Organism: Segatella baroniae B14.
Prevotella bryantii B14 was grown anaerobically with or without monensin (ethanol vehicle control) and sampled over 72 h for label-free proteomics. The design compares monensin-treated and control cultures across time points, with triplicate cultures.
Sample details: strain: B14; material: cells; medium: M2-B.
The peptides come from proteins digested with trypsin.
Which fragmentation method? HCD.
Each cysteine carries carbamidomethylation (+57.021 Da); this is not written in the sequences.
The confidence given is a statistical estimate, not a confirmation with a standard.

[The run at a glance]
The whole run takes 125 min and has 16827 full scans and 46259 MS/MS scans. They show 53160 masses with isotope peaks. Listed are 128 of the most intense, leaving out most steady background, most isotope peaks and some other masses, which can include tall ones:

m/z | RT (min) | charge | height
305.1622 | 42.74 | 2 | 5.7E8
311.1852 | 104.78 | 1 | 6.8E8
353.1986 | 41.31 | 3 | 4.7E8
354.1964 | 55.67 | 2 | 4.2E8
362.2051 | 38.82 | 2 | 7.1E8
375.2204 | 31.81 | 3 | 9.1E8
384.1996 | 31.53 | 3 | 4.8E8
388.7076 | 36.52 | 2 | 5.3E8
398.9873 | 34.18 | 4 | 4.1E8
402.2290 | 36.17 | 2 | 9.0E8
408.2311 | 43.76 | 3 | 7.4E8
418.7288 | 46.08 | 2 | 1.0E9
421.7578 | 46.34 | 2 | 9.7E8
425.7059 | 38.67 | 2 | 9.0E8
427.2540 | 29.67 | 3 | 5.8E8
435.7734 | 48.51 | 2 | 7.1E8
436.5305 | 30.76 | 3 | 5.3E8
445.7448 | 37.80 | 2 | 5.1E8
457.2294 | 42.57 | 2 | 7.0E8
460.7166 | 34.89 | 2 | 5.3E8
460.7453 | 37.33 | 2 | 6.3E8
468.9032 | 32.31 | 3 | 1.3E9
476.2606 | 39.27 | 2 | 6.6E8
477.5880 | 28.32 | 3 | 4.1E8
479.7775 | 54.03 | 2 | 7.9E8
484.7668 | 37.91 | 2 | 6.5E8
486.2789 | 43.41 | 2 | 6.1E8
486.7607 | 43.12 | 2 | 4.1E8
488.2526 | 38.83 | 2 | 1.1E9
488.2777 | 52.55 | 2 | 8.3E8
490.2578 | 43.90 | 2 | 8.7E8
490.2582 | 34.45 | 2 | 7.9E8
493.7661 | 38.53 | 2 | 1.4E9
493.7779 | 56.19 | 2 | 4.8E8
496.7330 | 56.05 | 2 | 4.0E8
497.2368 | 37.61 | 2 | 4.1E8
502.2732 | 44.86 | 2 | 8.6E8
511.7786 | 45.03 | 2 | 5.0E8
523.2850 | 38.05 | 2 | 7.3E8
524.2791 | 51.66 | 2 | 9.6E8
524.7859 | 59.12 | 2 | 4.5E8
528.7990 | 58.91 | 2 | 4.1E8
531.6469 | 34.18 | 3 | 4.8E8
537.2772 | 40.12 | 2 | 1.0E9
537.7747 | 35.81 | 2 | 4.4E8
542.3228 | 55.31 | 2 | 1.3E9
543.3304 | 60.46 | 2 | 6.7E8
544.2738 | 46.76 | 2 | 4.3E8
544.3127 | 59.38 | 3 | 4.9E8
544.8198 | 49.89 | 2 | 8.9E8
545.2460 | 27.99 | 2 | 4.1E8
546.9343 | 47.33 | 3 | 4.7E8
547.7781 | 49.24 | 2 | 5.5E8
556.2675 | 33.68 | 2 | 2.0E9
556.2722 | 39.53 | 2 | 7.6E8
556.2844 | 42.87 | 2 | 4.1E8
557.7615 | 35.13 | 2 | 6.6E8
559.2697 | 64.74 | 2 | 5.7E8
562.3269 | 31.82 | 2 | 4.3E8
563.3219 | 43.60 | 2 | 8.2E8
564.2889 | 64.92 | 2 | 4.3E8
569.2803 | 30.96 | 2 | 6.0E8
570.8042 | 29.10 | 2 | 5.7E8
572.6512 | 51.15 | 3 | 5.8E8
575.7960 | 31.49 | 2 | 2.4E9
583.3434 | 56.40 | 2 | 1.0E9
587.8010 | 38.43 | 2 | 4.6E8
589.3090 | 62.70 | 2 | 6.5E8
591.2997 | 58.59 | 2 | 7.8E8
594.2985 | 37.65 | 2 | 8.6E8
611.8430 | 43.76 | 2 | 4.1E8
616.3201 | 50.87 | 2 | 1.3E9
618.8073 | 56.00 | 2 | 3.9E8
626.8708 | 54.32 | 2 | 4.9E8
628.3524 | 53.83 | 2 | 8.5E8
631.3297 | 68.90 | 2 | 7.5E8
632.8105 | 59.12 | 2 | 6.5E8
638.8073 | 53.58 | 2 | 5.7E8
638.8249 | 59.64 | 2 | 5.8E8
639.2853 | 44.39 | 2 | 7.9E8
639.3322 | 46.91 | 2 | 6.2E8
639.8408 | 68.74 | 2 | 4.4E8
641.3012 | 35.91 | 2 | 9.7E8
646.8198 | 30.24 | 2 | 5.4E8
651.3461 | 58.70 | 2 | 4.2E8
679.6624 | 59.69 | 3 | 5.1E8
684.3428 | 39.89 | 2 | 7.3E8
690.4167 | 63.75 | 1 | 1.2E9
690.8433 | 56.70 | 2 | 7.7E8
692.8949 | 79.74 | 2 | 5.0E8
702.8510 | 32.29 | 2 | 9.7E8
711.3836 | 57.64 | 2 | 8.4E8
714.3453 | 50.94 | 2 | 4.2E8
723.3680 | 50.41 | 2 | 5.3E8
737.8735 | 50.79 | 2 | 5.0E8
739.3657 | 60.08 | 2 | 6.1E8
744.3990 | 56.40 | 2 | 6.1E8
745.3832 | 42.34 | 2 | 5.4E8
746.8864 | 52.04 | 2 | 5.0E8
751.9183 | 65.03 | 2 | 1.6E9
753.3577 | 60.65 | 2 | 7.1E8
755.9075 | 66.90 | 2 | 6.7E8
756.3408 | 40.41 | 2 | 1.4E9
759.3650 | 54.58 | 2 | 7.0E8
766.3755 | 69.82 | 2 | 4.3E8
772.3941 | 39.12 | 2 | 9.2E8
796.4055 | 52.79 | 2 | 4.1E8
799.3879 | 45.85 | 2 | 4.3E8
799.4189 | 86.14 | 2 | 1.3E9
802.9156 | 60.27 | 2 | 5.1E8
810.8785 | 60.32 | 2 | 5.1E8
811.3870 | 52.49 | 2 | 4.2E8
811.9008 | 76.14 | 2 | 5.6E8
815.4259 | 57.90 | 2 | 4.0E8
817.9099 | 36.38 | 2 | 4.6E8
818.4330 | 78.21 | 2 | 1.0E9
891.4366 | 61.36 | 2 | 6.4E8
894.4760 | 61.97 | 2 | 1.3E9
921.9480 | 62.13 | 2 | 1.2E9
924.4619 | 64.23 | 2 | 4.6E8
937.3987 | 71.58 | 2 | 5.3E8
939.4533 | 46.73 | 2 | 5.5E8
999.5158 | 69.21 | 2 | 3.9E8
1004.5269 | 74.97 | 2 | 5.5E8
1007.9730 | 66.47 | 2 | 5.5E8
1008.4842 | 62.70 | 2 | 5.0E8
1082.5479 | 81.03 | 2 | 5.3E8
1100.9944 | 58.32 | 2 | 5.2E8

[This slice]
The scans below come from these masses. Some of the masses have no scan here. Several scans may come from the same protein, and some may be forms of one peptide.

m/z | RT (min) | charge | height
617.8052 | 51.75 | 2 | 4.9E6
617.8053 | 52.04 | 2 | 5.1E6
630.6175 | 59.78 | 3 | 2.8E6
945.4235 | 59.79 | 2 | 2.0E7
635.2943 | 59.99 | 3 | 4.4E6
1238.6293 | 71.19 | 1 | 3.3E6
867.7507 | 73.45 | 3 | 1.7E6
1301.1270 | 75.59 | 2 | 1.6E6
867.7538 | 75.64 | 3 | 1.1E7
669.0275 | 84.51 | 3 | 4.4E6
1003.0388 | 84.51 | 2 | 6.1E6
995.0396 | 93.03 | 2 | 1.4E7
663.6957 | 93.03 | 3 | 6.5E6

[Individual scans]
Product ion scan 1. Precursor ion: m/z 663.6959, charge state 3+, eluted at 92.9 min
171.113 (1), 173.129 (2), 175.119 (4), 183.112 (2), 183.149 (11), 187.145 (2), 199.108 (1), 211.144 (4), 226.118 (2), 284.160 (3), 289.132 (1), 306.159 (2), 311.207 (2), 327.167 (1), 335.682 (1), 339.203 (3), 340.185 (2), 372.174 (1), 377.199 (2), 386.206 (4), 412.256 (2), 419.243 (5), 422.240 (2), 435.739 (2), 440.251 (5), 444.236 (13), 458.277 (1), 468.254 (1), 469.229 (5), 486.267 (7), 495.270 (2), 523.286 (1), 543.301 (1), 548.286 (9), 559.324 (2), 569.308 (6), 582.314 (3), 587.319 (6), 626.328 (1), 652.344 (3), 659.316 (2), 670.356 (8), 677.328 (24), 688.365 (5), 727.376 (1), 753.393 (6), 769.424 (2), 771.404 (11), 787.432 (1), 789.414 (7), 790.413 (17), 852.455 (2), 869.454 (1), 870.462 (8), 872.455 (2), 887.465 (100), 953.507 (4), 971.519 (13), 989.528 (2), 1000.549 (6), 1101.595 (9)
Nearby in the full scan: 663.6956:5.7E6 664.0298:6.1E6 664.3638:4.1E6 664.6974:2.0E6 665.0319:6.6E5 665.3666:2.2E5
Peak labels: y1 +R (175.119), y2 +M (306.159), y3 +I (419.243), y4 +E (548.286), y5 +E (677.328), y6 +I (790.413), y7 +P (887.465), y7++ (444.236), y8 +L (1000.549), y9 +T (1101.595), b2 +TP (199.108), b4 +AG (327.167), b5 +L (440.251), b6 +F (587.319), b7 +T (688.365), b8 +T (789.414), b10 +VT (989.528), y2-NH3 (289.132), y5-H2O (659.316), y7-H2O (869.454), b5-H2O (422.240), b6-H2O (569.308), b7-H2O (670.356), b8-H2O (771.404), b10-H2O (971.519), a2 (171.113), a5 (412.256), a6 (559.324), int. LP-CO (183.149), int. LP (211.144), int. PAG (226.118), int. PAGL (339.203), int. PIE (340.185), int. IEE (372.174), int. PIEE (469.229), int. PIEEI (582.314)
Best candidate: TPAGLFTTVTLPIEEIMR (firm)
From: Putative lipoprotein (PBR_1938, D8DWB0, Segatella baroniae)

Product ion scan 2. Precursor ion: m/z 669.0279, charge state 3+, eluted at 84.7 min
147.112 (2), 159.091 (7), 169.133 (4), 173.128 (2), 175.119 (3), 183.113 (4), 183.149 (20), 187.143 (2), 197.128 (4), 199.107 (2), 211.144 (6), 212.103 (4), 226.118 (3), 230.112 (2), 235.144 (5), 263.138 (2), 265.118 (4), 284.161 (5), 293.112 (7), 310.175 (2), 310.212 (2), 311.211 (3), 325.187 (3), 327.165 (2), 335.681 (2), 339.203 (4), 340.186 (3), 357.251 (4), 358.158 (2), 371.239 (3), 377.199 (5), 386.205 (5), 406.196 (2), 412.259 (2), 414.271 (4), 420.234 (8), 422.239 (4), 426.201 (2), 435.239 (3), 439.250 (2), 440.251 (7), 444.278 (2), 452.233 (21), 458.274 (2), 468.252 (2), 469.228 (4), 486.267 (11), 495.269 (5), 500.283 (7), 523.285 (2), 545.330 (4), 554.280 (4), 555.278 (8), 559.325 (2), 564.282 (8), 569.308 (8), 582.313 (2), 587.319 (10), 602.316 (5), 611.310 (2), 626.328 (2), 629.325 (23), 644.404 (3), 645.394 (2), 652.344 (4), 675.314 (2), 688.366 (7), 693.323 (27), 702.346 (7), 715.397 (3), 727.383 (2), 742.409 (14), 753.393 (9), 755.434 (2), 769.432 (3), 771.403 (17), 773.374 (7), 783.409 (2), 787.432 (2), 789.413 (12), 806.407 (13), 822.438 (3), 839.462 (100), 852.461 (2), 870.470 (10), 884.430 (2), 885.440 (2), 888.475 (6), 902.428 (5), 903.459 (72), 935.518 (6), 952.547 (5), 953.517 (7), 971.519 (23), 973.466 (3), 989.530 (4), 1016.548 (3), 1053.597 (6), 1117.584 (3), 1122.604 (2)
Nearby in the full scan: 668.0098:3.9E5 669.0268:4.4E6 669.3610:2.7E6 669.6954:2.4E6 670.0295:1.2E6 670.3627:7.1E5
Relative to scan 1, the neutral mass is about 16.00 Da heavier. The peaks in common include scan 1's b2, b4, b5, b6, b7, b8, b10 and y1. Shifted by that mass: scan 1's y3 to 435.239, y4 to 564.282, y5 to 693.323, y6 to 806.407, y7 to 903.459.
Peak labels: y1 +R (175.119), y3 +IM(+15.99) (435.239), y4 +E (564.282), y5 +E (693.323), y6 +I (806.407), y7 +P (903.459), y7++ (452.233), y8 +L (1016.548), y9 +T (1117.584), y13++ (783.409), b2 +TP (199.107), b4 +AG (327.165), b5 +L (440.251), b6 +F (587.319), b7 +T (688.366), b8 +T (789.413), b9 +V (888.475), b10 +T (989.530), y3-CH4SO (371.239), y4-CH4SO (500.283), y5-CH4SO (629.325), y5-H2O (675.314), y6-CH4SO (742.409), y7-CH4SO (839.462), y7-H2O (885.440), y7-CH4SO++ (420.234), y8-CH4SO (952.547), y9-CH4SO (1053.597), b5-H2O (422.239), b6-H2O (569.308), b8-H2O (771.403), b9-H2O (870.470), b10-H2O (971.519), a6 (559.325), int. PAG (226.118), int. PAGL (339.203), int. PIE (340.186), int. PIEE (469.228), int. PIEEI (582.313)
Best candidate: TPAGLFTTVTLPIEEIM(+15.99)R (firm)
From: Putative lipoprotein (PBR_1938, D8DWB0, Segatella baroniae)
Further peaks fit a co-eluting peptide: YVYMPNLWYQVTSPLK, charge 3, m/z 668.01; its peaks: y1 (147.112), b2 (263.138), y3 (357.251), b3 (426.201), y4 (444.278), y5 (545.330), y8 (935.518)

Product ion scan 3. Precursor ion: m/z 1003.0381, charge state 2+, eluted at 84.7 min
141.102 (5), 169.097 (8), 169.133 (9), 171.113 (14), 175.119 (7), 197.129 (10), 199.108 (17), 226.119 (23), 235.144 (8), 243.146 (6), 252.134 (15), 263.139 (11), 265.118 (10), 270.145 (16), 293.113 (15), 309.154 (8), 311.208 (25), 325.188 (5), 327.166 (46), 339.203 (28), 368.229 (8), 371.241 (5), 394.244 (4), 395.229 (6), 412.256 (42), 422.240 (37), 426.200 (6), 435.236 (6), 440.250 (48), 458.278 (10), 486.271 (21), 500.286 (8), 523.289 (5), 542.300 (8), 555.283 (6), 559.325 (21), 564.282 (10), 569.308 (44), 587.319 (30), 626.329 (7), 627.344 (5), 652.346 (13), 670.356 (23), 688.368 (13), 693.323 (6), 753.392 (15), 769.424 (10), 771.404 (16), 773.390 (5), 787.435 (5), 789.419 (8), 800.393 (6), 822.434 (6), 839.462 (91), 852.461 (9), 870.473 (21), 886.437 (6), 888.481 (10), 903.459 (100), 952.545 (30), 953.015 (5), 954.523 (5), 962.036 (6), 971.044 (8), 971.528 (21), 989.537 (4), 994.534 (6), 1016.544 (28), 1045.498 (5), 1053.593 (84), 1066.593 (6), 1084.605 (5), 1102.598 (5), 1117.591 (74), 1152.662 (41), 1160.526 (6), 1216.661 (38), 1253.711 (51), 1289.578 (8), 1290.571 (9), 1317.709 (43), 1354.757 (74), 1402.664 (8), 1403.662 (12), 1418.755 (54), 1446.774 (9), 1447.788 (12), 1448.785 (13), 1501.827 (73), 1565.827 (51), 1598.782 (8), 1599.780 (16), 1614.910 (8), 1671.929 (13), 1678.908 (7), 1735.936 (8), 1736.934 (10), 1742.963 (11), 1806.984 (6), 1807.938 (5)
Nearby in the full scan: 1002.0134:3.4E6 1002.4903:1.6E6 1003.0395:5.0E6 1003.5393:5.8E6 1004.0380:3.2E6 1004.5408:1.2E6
Same neutral mass as scan 2, in a different charge state and at about the same time. The peaks in common include that scan's b10, y1, y3, y4, y5, y7, y8 and y9.
Peak labels: y1 +R (175.119), y3 +IM(+15.99) (435.236), y4 +E (564.282), y5 +E (693.323), y7 +PI (903.459), y8 +L (1016.544), y9 +T (1117.591), y10 +V (1216.661), y11 +T (1317.709), y12 +T (1418.755), y13 +F (1565.827), y14 +L (1678.908), y15 +G (1735.936), b2 +TP (199.108), b3 +A (270.145), b4 +G (327.166), b5 +L (440.250), b6 +F (587.319), b7 +T (688.368), b8 +T (789.419), b9 +V (888.481), b10 +T (989.537), y3-CH4SO (371.241), y4-CH4SO (500.286), y7-CH4SO (839.462), y7-NH3 (886.437), y8-CH4SO (952.545), y9-CH4SO (1053.593), y10-CH4SO (1152.662), y11-CH4SO (1253.711), y12-CH4SO (1354.757), y13-CH4SO (1501.827), y14-CH4SO (1614.910), y15-CH4SO (1671.929), y16-CH4SO (1742.963), b3-H2O (252.134), b4-H2O (309.154), b5-H2O (422.240), b6-H2O (569.308), b7-H2O (670.356), b8-H2O (771.404), b9-H2O (870.473), b10-H2O (971.528), b11-H2O (1084.605), a2 (171.113), a5 (412.256), a6 (559.325), precursor-CH4SO++ (971.044), int. PA-CO (141.102), int. PA (169.097), int. PAG (226.119), int. PAGL (339.203), int. PAGLF (486.271), y15 M+1 (1736.934)
Best candidate: TPAGLFTTVTLPIEEIM(+15.99)R (firm)
From: Putative lipoprotein (PBR_1938, D8DWB0, Segatella baroniae)

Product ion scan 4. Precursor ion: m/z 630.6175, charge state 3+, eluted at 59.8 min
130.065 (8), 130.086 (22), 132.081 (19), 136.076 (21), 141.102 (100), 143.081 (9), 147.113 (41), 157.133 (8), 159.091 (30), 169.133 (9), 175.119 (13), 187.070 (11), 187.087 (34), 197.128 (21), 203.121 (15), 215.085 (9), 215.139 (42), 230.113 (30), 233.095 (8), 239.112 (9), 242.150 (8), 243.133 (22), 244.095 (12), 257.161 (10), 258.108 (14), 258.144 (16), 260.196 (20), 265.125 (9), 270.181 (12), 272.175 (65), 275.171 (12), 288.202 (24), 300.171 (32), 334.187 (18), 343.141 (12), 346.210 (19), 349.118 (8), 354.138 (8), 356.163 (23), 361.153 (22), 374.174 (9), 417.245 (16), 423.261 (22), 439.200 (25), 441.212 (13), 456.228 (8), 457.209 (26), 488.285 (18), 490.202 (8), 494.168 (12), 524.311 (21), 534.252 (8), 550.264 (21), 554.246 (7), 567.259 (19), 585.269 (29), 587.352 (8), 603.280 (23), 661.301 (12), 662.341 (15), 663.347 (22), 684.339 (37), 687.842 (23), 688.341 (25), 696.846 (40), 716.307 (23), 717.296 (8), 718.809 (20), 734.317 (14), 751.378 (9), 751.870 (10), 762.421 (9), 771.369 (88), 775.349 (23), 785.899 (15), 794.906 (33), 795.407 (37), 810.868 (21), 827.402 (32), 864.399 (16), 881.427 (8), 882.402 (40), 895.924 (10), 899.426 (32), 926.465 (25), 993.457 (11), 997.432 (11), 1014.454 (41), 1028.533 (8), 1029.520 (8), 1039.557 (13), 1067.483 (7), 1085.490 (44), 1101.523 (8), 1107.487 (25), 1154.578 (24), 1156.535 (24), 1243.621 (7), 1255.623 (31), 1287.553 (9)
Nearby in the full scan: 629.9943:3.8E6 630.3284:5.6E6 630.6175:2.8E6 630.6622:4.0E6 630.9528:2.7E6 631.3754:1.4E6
Peak labels: y1 +K (147.113), y2 +I (260.196), y3 +Y (423.261), y4 +T (524.311), y5 +C (684.339), y6 +S (771.369), y7 +Q (899.426), y8 +D (1014.454), y9 +A (1085.490), y10 +A (1156.535), b2 +EL (243.133), b3 +M (374.174), b5 +TQ (603.280), b6 +M (734.317), y1-NH3 (130.086), y7-NH3 (882.402), y7-H2O++ (441.212), y8-NH3 (997.432), y9-H2O (1067.483), b3-H2O (356.163), b4-H2O (457.209), b5-H2O (585.269), b6-H2O (716.307), b6-NH3 (717.296), a2 (215.139), int. AAD (258.108), int. MTQ-H2O (343.141), int. SCT (349.118), int. MTQ (361.153), immonium Y (136.076)
Best candidate: ELMTQMAADQSCTYIK (firm)
From: Putative lipoprotein (PBR_1938, D8DWB0, Segatella baroniae)

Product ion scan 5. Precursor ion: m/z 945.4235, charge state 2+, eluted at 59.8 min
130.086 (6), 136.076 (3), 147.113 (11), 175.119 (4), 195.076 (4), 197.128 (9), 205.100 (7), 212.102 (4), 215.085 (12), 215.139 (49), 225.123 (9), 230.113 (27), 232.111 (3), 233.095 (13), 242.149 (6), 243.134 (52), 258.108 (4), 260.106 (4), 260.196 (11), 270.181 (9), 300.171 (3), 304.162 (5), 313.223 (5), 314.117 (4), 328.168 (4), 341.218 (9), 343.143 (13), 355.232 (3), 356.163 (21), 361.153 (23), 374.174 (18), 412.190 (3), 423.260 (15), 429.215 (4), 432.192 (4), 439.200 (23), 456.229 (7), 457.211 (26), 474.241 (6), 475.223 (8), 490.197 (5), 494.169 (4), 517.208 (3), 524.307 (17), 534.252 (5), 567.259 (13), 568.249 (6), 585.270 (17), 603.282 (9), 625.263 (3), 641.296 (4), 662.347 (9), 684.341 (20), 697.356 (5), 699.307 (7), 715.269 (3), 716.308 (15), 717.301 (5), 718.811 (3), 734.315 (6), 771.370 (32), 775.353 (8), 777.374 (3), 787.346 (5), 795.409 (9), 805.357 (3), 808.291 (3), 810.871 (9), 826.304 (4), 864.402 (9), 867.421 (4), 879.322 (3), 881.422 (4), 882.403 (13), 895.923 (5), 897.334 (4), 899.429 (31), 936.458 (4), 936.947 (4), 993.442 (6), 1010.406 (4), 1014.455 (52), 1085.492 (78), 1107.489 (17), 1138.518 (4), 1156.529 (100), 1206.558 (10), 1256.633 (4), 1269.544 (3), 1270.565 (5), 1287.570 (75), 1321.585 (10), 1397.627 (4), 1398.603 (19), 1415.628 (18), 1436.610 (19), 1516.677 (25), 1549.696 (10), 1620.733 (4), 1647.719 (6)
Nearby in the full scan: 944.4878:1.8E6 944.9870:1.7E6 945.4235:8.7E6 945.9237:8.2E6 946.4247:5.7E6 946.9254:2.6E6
The same neutral mass as scan 4, at another charge and at about the same time. Recurring here: that scan's y3, y4, y5, y6, y7, y8, y9 and y10.
Peak labels: y1 +K (147.113), y2 +I (260.196), y3 +Y (423.260), y4 +T (524.307), y5 +C (684.341), y6 +S (771.370), y7 +Q (899.429), y8 +D (1014.455), y9 +A (1085.492), y10 +A (1156.529), y11 +M (1287.570), y12 +Q (1415.628), y13 +T (1516.677), y14 +M (1647.719), b2 +EL (243.134), b3 +M (374.174), b4 +T (475.223), b5 +Q (603.282), b6 +M (734.315), b7 +A (805.357), y1-NH3 (130.086), y7-H2O (881.422), y7-NH3 (882.403), y10-H2O (1138.518), y12-H2O (1397.627), y12-NH3 (1398.603), y12-H2O++ (699.307), b2-H2O (225.123), b3-H2O (356.163), b4-H2O (457.211), b5-H2O (585.270), b6-H2O (716.308), b6-NH3 (717.301), b7-H2O (787.346), a2 (215.139), int. MT-CO (205.100), int. TQ-H2O (212.102), int. MT-H2O (215.085), int. TQ (230.113), int. QM-CO (232.111), int. MT (233.095), int. AAD (258.108), int. QM (260.106), int. MTQ-H2O (343.143), int. MTQ (361.153), int. TQMA (432.192), int. LMTQ (474.241), immonium Y (136.076)
Best candidate: ELMTQMAADQSCTYIK (firm)
From: Putative lipoprotein (PBR_1938, D8DWB0, Segatella baroniae)

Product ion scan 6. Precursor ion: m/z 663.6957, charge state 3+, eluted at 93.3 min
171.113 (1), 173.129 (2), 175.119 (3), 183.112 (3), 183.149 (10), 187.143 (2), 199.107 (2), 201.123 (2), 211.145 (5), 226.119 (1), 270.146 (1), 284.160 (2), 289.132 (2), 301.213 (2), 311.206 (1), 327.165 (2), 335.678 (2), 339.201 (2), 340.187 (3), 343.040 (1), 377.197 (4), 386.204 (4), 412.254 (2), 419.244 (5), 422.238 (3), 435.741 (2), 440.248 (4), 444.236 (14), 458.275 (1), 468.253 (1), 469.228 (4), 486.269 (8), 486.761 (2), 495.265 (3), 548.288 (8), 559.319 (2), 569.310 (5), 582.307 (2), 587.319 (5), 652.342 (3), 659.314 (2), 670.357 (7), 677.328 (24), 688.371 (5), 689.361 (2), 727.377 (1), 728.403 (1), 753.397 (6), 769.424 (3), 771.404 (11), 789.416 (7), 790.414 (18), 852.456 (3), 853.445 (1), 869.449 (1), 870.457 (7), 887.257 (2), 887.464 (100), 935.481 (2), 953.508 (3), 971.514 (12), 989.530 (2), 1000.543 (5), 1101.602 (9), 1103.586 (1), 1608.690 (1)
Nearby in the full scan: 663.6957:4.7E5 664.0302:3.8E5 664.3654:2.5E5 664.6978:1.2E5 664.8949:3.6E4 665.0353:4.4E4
The same precursor as scan 1 and at about the same time. The peaks in common include that scan's y3, y4, y5, y6, y7, y7++, y8 and y9.
Peak labels: y1 +R (175.119), y3 +IM (419.244), y4 +E (548.288), y5 +E (677.328), y6 +I (790.414), y7 +P (887.464), y7++ (444.236), y8 +L (1000.543), y9 +T (1101.602), b2 +TP (199.107), b3 +A (270.146), b4 +G (327.165), b5 +L (440.248), b6 +F (587.319), b7 +T (688.371), b8 +T (789.416), b10 +VT (989.530), y2-NH3 (289.132), y5-H2O (659.314), y7-H2O (869.449), b5-H2O (422.238), b6-H2O (569.310), b7-H2O (670.357), b8-H2O (771.404), b10-H2O (971.514), a2 (171.113), a5 (412.254), a6 (559.319), int. TV-CO (173.129), int. TV-H2O (183.112), int. LP-CO (183.149), int. TV (201.123), int. LP (211.145), int. PAG (226.119), int. PAGL (339.201), int. PIE (340.187), int. PIEE (469.228), int. PAGLF (486.269)
Best candidate: TPAGLFTTVTLPIEEIMR (firm)
From: Putative lipoprotein (PBR_1938, D8DWB0, Segatella baroniae)

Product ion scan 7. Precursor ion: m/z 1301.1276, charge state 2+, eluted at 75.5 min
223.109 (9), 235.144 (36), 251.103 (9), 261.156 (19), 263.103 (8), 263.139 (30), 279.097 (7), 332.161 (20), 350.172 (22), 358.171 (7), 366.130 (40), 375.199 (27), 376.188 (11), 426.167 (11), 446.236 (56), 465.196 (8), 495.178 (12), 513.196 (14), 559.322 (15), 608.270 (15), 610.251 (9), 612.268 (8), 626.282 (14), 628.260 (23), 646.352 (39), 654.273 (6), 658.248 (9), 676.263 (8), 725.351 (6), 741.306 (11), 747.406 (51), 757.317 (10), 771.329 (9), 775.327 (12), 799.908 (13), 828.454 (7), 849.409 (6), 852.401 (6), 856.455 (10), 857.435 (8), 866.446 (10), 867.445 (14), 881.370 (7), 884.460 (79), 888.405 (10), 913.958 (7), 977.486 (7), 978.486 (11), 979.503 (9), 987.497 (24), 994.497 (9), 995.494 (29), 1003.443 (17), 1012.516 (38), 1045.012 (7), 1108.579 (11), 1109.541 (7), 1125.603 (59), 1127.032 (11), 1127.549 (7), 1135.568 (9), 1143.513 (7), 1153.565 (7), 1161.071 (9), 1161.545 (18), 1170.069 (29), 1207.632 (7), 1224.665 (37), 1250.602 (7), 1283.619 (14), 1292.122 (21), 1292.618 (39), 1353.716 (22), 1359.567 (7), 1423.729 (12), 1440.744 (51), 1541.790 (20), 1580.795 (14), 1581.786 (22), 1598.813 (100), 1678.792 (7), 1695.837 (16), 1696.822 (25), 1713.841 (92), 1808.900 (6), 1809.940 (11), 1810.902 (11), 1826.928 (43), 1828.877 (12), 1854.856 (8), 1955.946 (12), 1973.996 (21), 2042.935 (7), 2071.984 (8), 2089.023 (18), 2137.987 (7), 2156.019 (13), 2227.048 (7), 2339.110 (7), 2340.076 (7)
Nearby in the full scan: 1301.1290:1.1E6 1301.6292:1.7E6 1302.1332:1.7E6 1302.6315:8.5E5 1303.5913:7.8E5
Peak labels: y2 +NK (261.156), y3 +N (375.199), y4 +A (446.236), y5 +I (559.322), y6 +S (646.352), y7 +T (747.406), y8 +H (884.460), y9 +Q (1012.516), y10 +L (1125.603), y11 +V (1224.665), y12 +E (1353.716), y13 +S (1440.744), y14 +T (1541.790), y15 +G (1598.813), y15++ (799.908), y16 +D (1713.841), y17 +L (1826.928), y17++ (913.958), y18 +F (1973.996), y18++ (987.497), y19 +D (2089.023), y19++ (1045.012), y21 +SY (2339.110), y21++ (1170.069), b2 +YV (263.139), b3 +S (350.172), b5 +YD (628.260), b6 +F (775.327), b7 +L (888.405), b8 +D (1003.443), b16 (1854.856), b18 +TS (2042.935), b19 +I (2156.019), b20 +A (2227.048), y3-NH3 (358.171), y8-H2O (866.446), y9-H2O (994.497), y9-NH3 (995.494), y10-NH3 (1108.579), y11-NH3 (1207.632), y13-NH3 (1423.729), y15-H2O (1580.795), y15-NH3 (1581.786), y16-H2O (1695.837), y16-NH3 (1696.822), y17-H2O (1808.900), y18-H2O++ (978.486), y19-NH3 (2071.984), y21-NH3++ (1161.545), b3-H2O (332.161), b5-H2O (610.251), b6-H2O (757.317), b12-H2O (1359.567), b19-H2O (2137.987), a2 (235.144), precursor-H2O++ (1292.122), precursor-NH3++ (1292.618), int. SY-CO (223.109), int. SY (251.103), int. DF (263.103), int. YD (279.097), int. SYD (366.130), int. DFL (376.188), int. YDF (426.167), int. VSYD (465.196), int. SYDF (513.196)
Best candidate: YVSYDFLDGTSEVLQHTSIANNK (firm)
From: Putative lipoprotein (PBR_1938, D8DWB0, Segatella baroniae)

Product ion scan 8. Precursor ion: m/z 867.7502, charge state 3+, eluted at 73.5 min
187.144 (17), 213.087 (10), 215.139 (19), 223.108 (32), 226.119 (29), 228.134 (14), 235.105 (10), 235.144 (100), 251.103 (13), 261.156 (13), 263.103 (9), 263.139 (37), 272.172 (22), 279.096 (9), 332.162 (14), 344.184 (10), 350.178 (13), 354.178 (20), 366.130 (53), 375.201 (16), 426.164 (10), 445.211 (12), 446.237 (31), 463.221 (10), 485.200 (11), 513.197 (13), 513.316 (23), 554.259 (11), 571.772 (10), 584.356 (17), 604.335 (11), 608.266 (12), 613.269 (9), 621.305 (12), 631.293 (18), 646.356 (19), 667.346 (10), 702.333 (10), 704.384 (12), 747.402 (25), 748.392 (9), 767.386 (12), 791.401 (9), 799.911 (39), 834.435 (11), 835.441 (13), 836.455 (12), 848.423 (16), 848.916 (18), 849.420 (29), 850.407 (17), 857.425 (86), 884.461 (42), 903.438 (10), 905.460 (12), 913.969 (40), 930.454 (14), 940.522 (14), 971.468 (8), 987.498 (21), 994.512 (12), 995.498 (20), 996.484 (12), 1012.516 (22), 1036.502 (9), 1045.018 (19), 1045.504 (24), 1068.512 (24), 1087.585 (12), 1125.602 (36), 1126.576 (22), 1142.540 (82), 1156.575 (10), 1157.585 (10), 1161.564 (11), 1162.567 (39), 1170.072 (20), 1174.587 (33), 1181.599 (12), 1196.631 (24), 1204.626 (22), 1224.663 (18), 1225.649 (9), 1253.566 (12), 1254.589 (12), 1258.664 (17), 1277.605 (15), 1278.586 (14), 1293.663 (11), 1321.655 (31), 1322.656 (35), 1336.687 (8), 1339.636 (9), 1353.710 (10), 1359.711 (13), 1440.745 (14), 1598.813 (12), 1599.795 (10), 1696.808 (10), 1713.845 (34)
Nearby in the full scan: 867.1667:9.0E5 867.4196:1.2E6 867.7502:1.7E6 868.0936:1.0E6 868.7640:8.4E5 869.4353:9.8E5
The same neutral mass as scan 7, at another charge, but 2 min earlier. The peaks in common include that scan's y13, y15, y15++, y16, y17++, y18++, y19++ and y21++.
Peak labels: y2 +NK (261.156), y3 +N (375.201), y4 +A (446.237), y6 +SI (646.356), y7 +T (747.402), y8 +H (884.461), y9 +Q (1012.516), y10 +L (1125.602), y11 +V (1224.663), y12 +E (1353.710), y13 +S (1440.745), y15 +GT (1598.813), y15++ (799.911), y16 +D (1713.845), y16++ (857.425), y17++ +L (913.969), y18++ +F (987.498), y19++ +D (1045.018), y21++ +SY (1170.072), b2 +YV (263.139), y9-H2O (994.512), y9-NH3 (995.498), y12-NH3 (1336.687), y15-NH3++ (791.401), y16-NH3 (1696.808), y16-H2O++ (848.423), y16-NH3++ (848.916), y17-NH3++ (905.460), y19-NH3++ (1036.502), b3-H2O (332.162), a2 (235.144), int. SY-CO (223.108), int. SY (251.103), int. DF (263.103), int. YD (279.096), int. SYD (366.130), int. YDF (426.164), int. SYDF (513.197), y16-NH3++ M+1 (849.420)
Best candidate: YVSYDFLDGTSEVLQHTSIANNK (firm)
From: Putative lipoprotein (PBR_1938, D8DWB0, Segatella baroniae)
Further peaks fit a co-eluting peptide: LTM(+15.99)TWPIAAVDHPSTANFPQQPDYYNLTEK, charge 4, m/z 866.92; its peaks: b2 (215.139), b4 (463.221), y5 (604.335), y7 (930.454), y9 (1142.540)

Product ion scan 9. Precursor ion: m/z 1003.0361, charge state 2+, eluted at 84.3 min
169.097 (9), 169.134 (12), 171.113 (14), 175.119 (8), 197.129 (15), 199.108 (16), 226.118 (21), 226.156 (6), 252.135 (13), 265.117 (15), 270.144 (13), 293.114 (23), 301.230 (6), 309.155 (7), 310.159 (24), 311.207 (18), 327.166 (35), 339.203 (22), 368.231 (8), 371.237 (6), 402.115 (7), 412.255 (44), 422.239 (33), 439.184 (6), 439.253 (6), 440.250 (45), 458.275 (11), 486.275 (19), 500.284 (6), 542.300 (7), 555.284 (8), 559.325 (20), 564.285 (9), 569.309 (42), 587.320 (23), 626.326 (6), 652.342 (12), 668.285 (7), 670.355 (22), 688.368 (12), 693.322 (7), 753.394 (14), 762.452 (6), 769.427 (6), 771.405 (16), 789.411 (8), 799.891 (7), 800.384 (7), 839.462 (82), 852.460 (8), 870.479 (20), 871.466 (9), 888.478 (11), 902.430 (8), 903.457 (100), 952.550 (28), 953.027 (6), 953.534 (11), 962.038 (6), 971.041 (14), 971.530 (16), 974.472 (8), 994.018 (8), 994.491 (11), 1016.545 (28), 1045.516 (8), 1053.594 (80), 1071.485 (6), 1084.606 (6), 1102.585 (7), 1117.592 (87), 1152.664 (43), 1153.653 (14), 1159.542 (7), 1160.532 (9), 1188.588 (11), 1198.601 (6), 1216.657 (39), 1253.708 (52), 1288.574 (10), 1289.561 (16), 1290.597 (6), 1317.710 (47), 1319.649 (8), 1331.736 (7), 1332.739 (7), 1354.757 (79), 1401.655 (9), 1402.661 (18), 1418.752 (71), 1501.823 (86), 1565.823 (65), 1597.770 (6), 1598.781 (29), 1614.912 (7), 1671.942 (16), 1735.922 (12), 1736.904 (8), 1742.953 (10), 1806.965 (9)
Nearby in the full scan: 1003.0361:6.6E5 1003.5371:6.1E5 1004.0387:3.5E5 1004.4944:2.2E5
The same precursor as scan 3 and at about the same time. Recurring here: scan 3's y7, y8, y9, y10, y11, y12, y13 and y15.
Peak labels: y1 +R (175.119), y4 +EIM(+15.99) (564.285), y5 +E (693.322), y7 +PI (903.457), y8 +L (1016.545), y9 +T (1117.592), y10 +V (1216.657), y11 +T (1317.710), y12 +T (1418.752), y13 +F (1565.823), y15 +GL (1735.922), y16 +A (1806.965), b2 +TP (199.108), b3 +A (270.144), b4 +G (327.166), b5 +L (440.250), b6 +F (587.320), b7 +T (688.368), b8 +T (789.411), b9 +V (888.478), y3-CH4SO (371.237), y4-CH4SO (500.284), y7-CH4SO (839.462), y8-CH4SO (952.550), y9-CH4SO (1053.594), y10-CH4SO (1152.664), y11-CH4SO (1253.708), y12-CH4SO (1354.757), y13-CH4SO (1501.823), y14-CH4SO (1614.912), b3-H2O (252.135), b4-H2O (309.155), b5-H2O (422.239), b6-H2O (569.309), b7-H2O (670.355), b8-H2O (771.405), b9-H2O (870.479), b10-H2O (971.530), b11-H2O (1084.606), a2 (171.113), a5 (412.255), a6 (559.325), precursor-CH4SO++ (971.041), precursor-H2O++ (994.018), int. PA (169.097), int. PAG (226.118), int. PAGL (339.203), int. PAGLF (486.275)
Best candidate: TPAGLFTTVTLPIEEIM(+15.99)R (firm)
From: Putative lipoprotein (PBR_1938, D8DWB0, Segatella baroniae)
Further peaks fit a co-eluting peptide: YEIPVIEDAAEAFGSTYK, charge 2, m/z 1001.99; its peaks: b2 (293.114), y8 (902.430), y12 (1288.574), y13 (1401.655), y15 (1597.770)

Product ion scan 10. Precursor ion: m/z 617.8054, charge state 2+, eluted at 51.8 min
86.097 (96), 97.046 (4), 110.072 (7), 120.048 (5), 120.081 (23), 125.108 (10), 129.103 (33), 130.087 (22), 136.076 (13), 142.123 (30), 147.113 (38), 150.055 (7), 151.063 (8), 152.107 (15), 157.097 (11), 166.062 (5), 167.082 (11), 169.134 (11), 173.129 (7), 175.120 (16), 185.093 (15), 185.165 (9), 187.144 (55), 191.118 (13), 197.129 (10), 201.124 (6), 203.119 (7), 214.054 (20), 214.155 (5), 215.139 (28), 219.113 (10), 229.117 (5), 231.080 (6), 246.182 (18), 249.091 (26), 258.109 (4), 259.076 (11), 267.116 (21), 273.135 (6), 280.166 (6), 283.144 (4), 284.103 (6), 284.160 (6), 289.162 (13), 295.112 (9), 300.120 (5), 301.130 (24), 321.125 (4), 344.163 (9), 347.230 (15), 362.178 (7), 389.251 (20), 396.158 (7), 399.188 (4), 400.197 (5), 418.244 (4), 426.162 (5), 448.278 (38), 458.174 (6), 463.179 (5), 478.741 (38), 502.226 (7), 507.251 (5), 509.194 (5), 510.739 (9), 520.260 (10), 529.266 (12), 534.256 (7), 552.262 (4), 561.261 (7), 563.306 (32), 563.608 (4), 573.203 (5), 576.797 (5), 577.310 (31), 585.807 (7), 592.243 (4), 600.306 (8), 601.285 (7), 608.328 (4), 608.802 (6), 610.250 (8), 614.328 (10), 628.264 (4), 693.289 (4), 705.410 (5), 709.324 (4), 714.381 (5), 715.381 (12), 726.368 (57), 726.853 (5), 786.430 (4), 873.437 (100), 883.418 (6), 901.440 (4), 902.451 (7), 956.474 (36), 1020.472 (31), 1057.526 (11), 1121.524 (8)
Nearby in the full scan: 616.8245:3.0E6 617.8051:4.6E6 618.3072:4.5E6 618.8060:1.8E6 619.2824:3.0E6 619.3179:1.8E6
Peak labels: y1 +K (147.113), y2 +V (246.182), y3 +T (347.230), y4 +T (448.278), y5 +D (563.306), y6 +Y (726.368), y7 +F (873.437), y8 +M(+15.99) (1020.472), y8++ (510.739), y9 +T (1121.524), y9++ (561.261), b2 +LT (215.139), b3 +M(+15.99) (362.178), y1-H2O (129.103), y1-NH3 (130.087), y8-CH4SO (956.474), y8-CH4SO++ (478.741), y8-NH3++ (502.226), y9-CH4SO (1057.526), y9-CH4SO++ (529.266), y9-H2O++ (552.262), b2-H2O (197.129), b3-H2O (344.163), a2 (187.144), precursor-CH4SO++ (585.807), precursor-H2O++ (608.802), int. TV-CO (173.129), int. TV (201.124), int. TM(+15.99)-H2O (231.080), int. TM(+15.99) (249.091), int. M(+15.99)F-CO (267.116), int. M(+15.99)F (295.112), int. TM(+15.99)F (396.158), int. M(+15.99)FY (458.174), int. M(+15.99)FYD (573.203), immonium L/I (86.097), immonium F (120.081), immonium Y (136.076)
Best candidate: LTM(+15.99)FYDTTVK (firm)
From: Putative lipoprotein (PBR_1938, D8DWB0, Segatella baroniae)

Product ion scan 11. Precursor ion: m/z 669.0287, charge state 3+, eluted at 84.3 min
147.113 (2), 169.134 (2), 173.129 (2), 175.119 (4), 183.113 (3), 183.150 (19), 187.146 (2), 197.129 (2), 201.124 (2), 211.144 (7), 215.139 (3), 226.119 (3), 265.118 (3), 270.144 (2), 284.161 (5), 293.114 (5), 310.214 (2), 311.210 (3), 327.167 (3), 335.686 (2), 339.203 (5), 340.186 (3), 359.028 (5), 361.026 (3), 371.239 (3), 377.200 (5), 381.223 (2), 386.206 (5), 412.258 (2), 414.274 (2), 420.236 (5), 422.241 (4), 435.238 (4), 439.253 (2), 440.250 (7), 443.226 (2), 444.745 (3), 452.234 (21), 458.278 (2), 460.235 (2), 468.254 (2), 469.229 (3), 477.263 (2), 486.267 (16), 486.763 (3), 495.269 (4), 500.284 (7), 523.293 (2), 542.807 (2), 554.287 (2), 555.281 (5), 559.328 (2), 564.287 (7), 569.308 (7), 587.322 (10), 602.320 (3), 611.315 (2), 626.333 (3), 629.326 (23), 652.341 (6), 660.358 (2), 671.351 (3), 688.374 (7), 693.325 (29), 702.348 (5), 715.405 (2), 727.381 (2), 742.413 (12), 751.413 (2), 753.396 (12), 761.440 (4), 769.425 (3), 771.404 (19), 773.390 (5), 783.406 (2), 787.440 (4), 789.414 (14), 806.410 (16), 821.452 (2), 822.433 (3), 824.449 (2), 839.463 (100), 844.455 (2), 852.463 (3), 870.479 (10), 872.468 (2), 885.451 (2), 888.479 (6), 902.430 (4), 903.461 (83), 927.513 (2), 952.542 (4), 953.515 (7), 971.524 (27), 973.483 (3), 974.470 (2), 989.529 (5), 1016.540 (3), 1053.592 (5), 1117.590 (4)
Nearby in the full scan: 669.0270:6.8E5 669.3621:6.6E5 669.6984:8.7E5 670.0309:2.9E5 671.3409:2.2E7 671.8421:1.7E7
Same precursor as scan 2 and at about the same time. Recurring here: scan 2's y4, y5, y6, y7, y7++, y8, y9 and y13++.
Peak labels: y1 +R (175.119), y3 +IM(+15.99) (435.238), y4 +E (564.287), y5 +E (693.325), y6 +I (806.410), y7 +P (903.461), y7++ (452.234), y8 +L (1016.540), y9 +T (1117.590), y13++ (783.406), b3 +TPA (270.144), b4 +G (327.167), b5 +L (440.250), b6 +F (587.322), b7 +T (688.374), b8 +T (789.414), b9 +V (888.479), b10 +T (989.529), y3-CH4SO (371.239), y4-CH4SO (500.284), y5-CH4SO (629.326), y6-CH4SO (742.413), y7-CH4SO (839.463), y7-H2O (885.451), y7-CH4SO++ (420.236), y7-H2O++ (443.226), y8-CH4SO (952.542), y9-CH4SO (1053.592), y13-CH4SO++ (751.413), b5-H2O (422.241), b6-H2O (569.308), b8-H2O (771.404), b9-H2O (870.479), b10-H2O (971.524), a5 (412.258), int. TV-CO (173.129), int. TV-H2O (183.113), int. LP-CO (183.150), int. TL-CO (187.146), int. TL-H2O (197.129), int. TV (201.124), int. LP (211.144), int. TL (215.139), int. PAG (226.119), int. PAGL (339.203), int. PIE (340.186), int. PIEE (469.229)
Best candidate: TPAGLFTTVTLPIEEIM(+15.99)R (firm)
From: Putative lipoprotein (PBR_1938, D8DWB0, Segatella baroniae)

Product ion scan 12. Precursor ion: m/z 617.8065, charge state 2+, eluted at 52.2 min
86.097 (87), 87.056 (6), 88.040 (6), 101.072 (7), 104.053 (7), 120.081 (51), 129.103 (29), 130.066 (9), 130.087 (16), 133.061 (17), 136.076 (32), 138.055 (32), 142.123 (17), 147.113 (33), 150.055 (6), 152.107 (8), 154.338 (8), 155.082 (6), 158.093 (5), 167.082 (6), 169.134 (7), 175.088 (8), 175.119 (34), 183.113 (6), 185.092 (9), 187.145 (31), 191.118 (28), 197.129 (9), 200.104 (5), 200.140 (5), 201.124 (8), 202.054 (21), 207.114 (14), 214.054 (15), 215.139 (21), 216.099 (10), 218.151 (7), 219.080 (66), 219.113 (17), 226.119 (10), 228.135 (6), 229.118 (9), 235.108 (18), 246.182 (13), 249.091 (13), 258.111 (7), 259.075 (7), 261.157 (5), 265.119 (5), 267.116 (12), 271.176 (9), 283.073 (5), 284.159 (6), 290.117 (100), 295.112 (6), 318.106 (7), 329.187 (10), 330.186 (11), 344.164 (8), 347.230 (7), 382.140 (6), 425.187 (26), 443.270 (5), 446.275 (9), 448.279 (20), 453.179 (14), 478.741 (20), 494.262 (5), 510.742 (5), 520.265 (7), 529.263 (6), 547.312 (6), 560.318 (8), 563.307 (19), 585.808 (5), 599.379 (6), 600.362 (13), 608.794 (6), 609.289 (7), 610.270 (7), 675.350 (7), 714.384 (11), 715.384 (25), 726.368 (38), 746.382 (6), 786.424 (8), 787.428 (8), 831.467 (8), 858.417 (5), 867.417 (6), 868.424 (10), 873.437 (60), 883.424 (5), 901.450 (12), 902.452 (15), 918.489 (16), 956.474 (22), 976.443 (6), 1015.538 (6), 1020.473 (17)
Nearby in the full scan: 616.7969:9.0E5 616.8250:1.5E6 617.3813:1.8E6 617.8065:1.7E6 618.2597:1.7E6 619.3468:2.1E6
The same precursor as scan 10 and at about the same time. The peaks in common include that scan's y2, y3, y4, y5, y6, y7, y8 and y8++.
Peak labels: y1 +K (147.113), y2 +V (246.182), y3 +T (347.230), y4 +T (448.279), y5 +D (563.307), y6 +Y (726.368), y7 +F (873.437), y8 +M(+15.99) (1020.473), y8++ (510.742), b2 +LT (215.139), y1-H2O (129.103), y1-NH3 (130.087), y8-CH4SO (956.474), y8-CH4SO++ (478.741), b2-H2O (197.129), b3-H2O (344.164), a2 (187.145), precursor-CH4SO++ (585.808), precursor-NH3++ (609.289), immonium L/I (86.097), immonium D (88.040), immonium M (104.053), immonium F (120.081), immonium Y (136.076)
Best candidate: LTM(+15.99)FYDTTVK (firm)
From: Putative lipoprotein (PBR_1938, D8DWB0, Segatella baroniae)

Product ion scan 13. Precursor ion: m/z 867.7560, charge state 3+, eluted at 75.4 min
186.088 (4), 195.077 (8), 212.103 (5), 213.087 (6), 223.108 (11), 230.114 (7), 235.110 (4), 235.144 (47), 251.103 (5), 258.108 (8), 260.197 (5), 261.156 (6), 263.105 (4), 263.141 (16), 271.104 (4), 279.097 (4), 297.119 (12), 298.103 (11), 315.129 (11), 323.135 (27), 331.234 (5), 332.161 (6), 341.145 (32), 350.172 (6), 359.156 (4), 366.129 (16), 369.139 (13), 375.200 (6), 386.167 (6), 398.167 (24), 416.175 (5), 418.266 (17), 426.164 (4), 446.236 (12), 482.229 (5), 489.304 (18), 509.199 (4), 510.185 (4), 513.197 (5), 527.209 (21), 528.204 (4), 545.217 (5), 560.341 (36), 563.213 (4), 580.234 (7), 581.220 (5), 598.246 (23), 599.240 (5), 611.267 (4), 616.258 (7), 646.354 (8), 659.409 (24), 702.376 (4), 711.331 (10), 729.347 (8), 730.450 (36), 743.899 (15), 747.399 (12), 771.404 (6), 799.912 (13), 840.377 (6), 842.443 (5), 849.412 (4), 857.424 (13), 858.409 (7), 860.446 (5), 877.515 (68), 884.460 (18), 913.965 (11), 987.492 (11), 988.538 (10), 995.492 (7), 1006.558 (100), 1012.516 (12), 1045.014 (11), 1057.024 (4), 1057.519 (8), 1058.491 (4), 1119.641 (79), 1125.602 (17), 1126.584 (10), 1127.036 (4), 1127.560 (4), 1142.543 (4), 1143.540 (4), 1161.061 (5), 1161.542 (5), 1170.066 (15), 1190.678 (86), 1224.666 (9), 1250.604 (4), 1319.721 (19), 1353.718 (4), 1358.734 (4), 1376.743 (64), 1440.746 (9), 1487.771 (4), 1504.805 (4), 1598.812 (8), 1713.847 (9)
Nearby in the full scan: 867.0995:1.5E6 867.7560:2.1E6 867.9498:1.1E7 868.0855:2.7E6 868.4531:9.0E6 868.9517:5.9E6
Same neutral mass as scan 7, at another charge and at about the same time. Shared peaks include scan 7's y13, y15, y15++, y16, y17++, y18++, y19++ and y21++.
Peak labels: y2 +NK (261.156), y3 +N (375.200), y4 +A (446.236), y6 +SI (646.354), y7 +T (747.399), y8 +H (884.460), y9 +Q (1012.516), y10 +L (1125.602), y11 +V (1224.666), y12 +E (1353.718), y13 +S (1440.746), y14++ +T (771.404), y15 +G (1598.812), y15++ (799.912), y16 +D (1713.847), y16++ (857.424), y17++ +L (913.965), y18++ +F (987.492), y19++ +D (1045.014), y21++ +SY (1170.066), b2 +YV (263.141), b3 +S (350.172), y9-NH3 (995.492), y21-H2O++ (1161.061), y21-NH3++ (1161.542), b3-H2O (332.161), a2 (235.144), int. SYD (366.129), int. YDF (426.164), int. SYDF (513.197)
Best candidate: YVSYDFLDGTSEVLQHTSIANNK (firm)
From: Putative lipoprotein (PBR_1938, D8DWB0, Segatella baroniae)
Further peaks fit a co-eluting peptide: ETQGEALEFAVAASALK, charge 2, m/z 867.95; its peaks: y2 (260.197), y3 (331.234), b3 (359.156), b4 (416.175), y4 (418.266), y5 (489.304), b5 (545.217), y6 (560.341), b6 (616.258), y7 (659.409), b7 (729.347), y8 (730.450), y9 (877.515), y10 (1006.558), y11 (1119.641), y12 (1190.678), y13 (1319.721), y14 (1376.743), y15 (1504.805)

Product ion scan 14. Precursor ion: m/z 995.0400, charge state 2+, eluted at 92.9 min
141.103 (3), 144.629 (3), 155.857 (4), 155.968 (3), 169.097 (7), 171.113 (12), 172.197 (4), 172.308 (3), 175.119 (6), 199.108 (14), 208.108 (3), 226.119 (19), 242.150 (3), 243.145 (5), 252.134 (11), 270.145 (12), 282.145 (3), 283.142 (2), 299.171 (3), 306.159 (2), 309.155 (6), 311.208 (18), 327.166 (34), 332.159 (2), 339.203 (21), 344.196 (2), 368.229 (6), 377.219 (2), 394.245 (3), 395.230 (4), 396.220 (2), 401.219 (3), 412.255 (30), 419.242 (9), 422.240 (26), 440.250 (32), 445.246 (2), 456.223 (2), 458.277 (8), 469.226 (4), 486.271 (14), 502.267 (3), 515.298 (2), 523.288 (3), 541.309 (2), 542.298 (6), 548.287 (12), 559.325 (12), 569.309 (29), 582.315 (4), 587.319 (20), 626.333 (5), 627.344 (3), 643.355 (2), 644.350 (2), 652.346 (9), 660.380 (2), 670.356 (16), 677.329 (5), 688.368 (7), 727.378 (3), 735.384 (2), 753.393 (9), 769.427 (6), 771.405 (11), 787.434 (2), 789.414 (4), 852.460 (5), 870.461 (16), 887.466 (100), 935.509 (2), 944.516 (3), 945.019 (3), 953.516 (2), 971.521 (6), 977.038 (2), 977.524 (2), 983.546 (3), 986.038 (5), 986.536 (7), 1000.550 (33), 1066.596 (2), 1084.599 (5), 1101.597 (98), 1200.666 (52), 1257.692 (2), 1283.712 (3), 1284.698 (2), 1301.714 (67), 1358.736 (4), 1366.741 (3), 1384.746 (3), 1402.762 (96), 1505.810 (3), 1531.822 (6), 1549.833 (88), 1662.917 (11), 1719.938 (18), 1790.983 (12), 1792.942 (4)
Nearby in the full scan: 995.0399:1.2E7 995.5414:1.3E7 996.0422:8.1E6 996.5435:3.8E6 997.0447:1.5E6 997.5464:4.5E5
Same neutral mass as scan 6, in a different charge state and at about the same time. Shared peaks include that scan's b8, y1, y3, y4, y5, y7, y8 and y9.
Peak labels: y1 +R (175.119), y2 +M (306.159), y3 +I (419.242), y4 +E (548.287), y5 +E (677.329), y7 +PI (887.466), y8 +L (1000.550), y9 +T (1101.597), y10 +V (1200.666), y11 +T (1301.714), y12 +T (1402.762), y13 +F (1549.833), y14 +L (1662.917), y15 +G (1719.938), y16 +A (1790.983), y17++ +P (944.516), b2 +TP (199.108), b3 +A (270.145), b4 +G (327.166), b5 +L (440.250), b6 +F (587.319), b7 +T (688.368), b8 +T (789.414), y9-H2O++ (542.298), y11-H2O (1283.712), y11-NH3 (1284.698), y12-H2O (1384.746), y13-H2O (1531.822), y17-H2O++ (935.509), b3-H2O (252.134), b4-H2O (309.155), b5-H2O (422.240), b6-H2O (569.309), b7-H2O (670.356), b8-H2O (771.405), b10-H2O (971.521), b11-H2O (1084.599), a2 (171.113), a3 (242.150), a4 (299.171), a5 (412.255), a6 (559.325), precursor-H2O++ (986.038), precursor-NH3++ (986.536), int. PA-CO (141.103), int. PA (169.097), int. PAG (226.119), int. PAGL (339.203), int. PIEE (469.226), int. PAGLF (486.271), int. PIEEI (582.315), y17++ M+1 (945.019)
Best candidate: TPAGLFTTVTLPIEEIMR (firm)
From: Putative lipoprotein (PBR_1938, D8DWB0, Segatella baroniae)

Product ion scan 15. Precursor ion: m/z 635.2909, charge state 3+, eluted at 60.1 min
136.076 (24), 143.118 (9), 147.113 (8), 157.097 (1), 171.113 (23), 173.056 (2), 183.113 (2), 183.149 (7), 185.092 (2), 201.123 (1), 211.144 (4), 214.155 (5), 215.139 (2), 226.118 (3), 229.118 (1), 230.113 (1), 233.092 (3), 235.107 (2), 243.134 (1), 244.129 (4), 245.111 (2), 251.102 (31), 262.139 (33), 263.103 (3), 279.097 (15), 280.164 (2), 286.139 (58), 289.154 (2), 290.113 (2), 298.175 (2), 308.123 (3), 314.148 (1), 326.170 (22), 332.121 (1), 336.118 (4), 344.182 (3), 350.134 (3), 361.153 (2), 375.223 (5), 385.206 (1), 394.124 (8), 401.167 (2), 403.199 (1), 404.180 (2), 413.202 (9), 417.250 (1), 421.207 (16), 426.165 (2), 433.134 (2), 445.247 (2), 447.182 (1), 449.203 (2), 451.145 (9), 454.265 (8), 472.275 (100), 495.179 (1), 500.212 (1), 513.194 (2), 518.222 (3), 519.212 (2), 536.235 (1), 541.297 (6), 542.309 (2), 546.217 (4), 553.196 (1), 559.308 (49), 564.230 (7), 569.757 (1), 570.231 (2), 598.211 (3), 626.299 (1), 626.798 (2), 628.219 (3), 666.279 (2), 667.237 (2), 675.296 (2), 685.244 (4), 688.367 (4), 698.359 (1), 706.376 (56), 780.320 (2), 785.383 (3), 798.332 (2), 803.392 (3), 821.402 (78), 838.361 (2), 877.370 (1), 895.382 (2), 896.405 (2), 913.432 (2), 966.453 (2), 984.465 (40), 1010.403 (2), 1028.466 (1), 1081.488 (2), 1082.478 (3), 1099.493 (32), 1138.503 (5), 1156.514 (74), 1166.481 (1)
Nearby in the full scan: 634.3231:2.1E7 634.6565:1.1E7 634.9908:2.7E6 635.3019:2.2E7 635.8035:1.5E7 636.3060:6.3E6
Peak labels: -
Best candidate: none found

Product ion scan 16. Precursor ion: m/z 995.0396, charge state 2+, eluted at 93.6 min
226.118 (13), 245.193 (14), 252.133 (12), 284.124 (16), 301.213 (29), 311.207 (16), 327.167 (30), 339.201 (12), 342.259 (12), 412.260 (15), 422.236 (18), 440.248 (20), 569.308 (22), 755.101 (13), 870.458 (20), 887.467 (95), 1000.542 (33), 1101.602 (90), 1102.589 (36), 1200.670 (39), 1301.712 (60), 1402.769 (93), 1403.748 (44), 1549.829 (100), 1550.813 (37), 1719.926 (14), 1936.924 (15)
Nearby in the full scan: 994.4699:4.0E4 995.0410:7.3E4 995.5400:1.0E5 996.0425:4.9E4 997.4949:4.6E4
The same neutral mass as scan 6, in a different charge state and at about the same time. Recurring here: that scan's b4, b5, y7, y8 and y9.
Peak labels: y7 (887.467), y8 +L (1000.542), y9 +T (1101.602), y10 +V (1200.670), y11 +T (1301.712), y12 +T (1402.769), y13 +F (1549.829), y15 +GL (1719.926), b4 (327.167), b5 +L (440.248), b3-H2O (252.133), b5-H2O (422.236), b6-H2O (569.308), b9-H2O (870.458), int. PAG (226.118), int. PAGL (339.201)
Best candidate: TPAGLFTTVTLPIEEIMR (firm)
From: Putative lipoprotein (PBR_1938, D8DWB0, Segatella baroniae)

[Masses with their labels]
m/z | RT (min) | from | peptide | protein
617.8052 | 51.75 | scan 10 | LTM(+15.99)FYDTTVK | Putative lipoprotein (D8DWB0)
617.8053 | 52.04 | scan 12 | LTM(+15.99)FYDTTVK | Putative lipoprotein (D8DWB0)
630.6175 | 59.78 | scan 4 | ELMTQMAADQSCTYIK | Putative lipoprotein (D8DWB0)
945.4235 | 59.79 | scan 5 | ELMTQMAADQSCTYIK | Putative lipoprotein (D8DWB0)
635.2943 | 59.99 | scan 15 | unlabelled | -
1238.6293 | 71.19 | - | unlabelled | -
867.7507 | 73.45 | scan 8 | YVSYDFLDGTSEVLQHTSIANNK | Putative lipoprotein (D8DWB0)
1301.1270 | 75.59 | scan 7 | YVSYDFLDGTSEVLQHTSIANNK | Putative lipoprotein (D8DWB0)
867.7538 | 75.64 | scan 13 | YVSYDFLDGTSEVLQHTSIANNK | Putative lipoprotein (D8DWB0)
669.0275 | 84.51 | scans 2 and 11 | TPAGLFTTVTLPIEEIM(+15.99)R | Putative lipoprotein (D8DWB0)
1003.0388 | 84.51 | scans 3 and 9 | TPAGLFTTVTLPIEEIM(+15.99)R | Putative lipoprotein (D8DWB0)
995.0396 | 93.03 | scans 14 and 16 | TPAGLFTTVTLPIEEIMR | Putative lipoprotein (D8DWB0)
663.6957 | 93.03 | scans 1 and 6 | TPAGLFTTVTLPIEEIMR | Putative lipoprotein (D8DWB0)

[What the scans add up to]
- Scans 1, 2, 3, 4, 5, 6, 7, 8, 9, 10, 11, 12, 13, 14 and 16: 4 peptides of Putative lipoprotein (PBR_1938, D8DWB0, Segatella baroniae). These scans cover residues 267-276 and 293-349 of its 507 residues.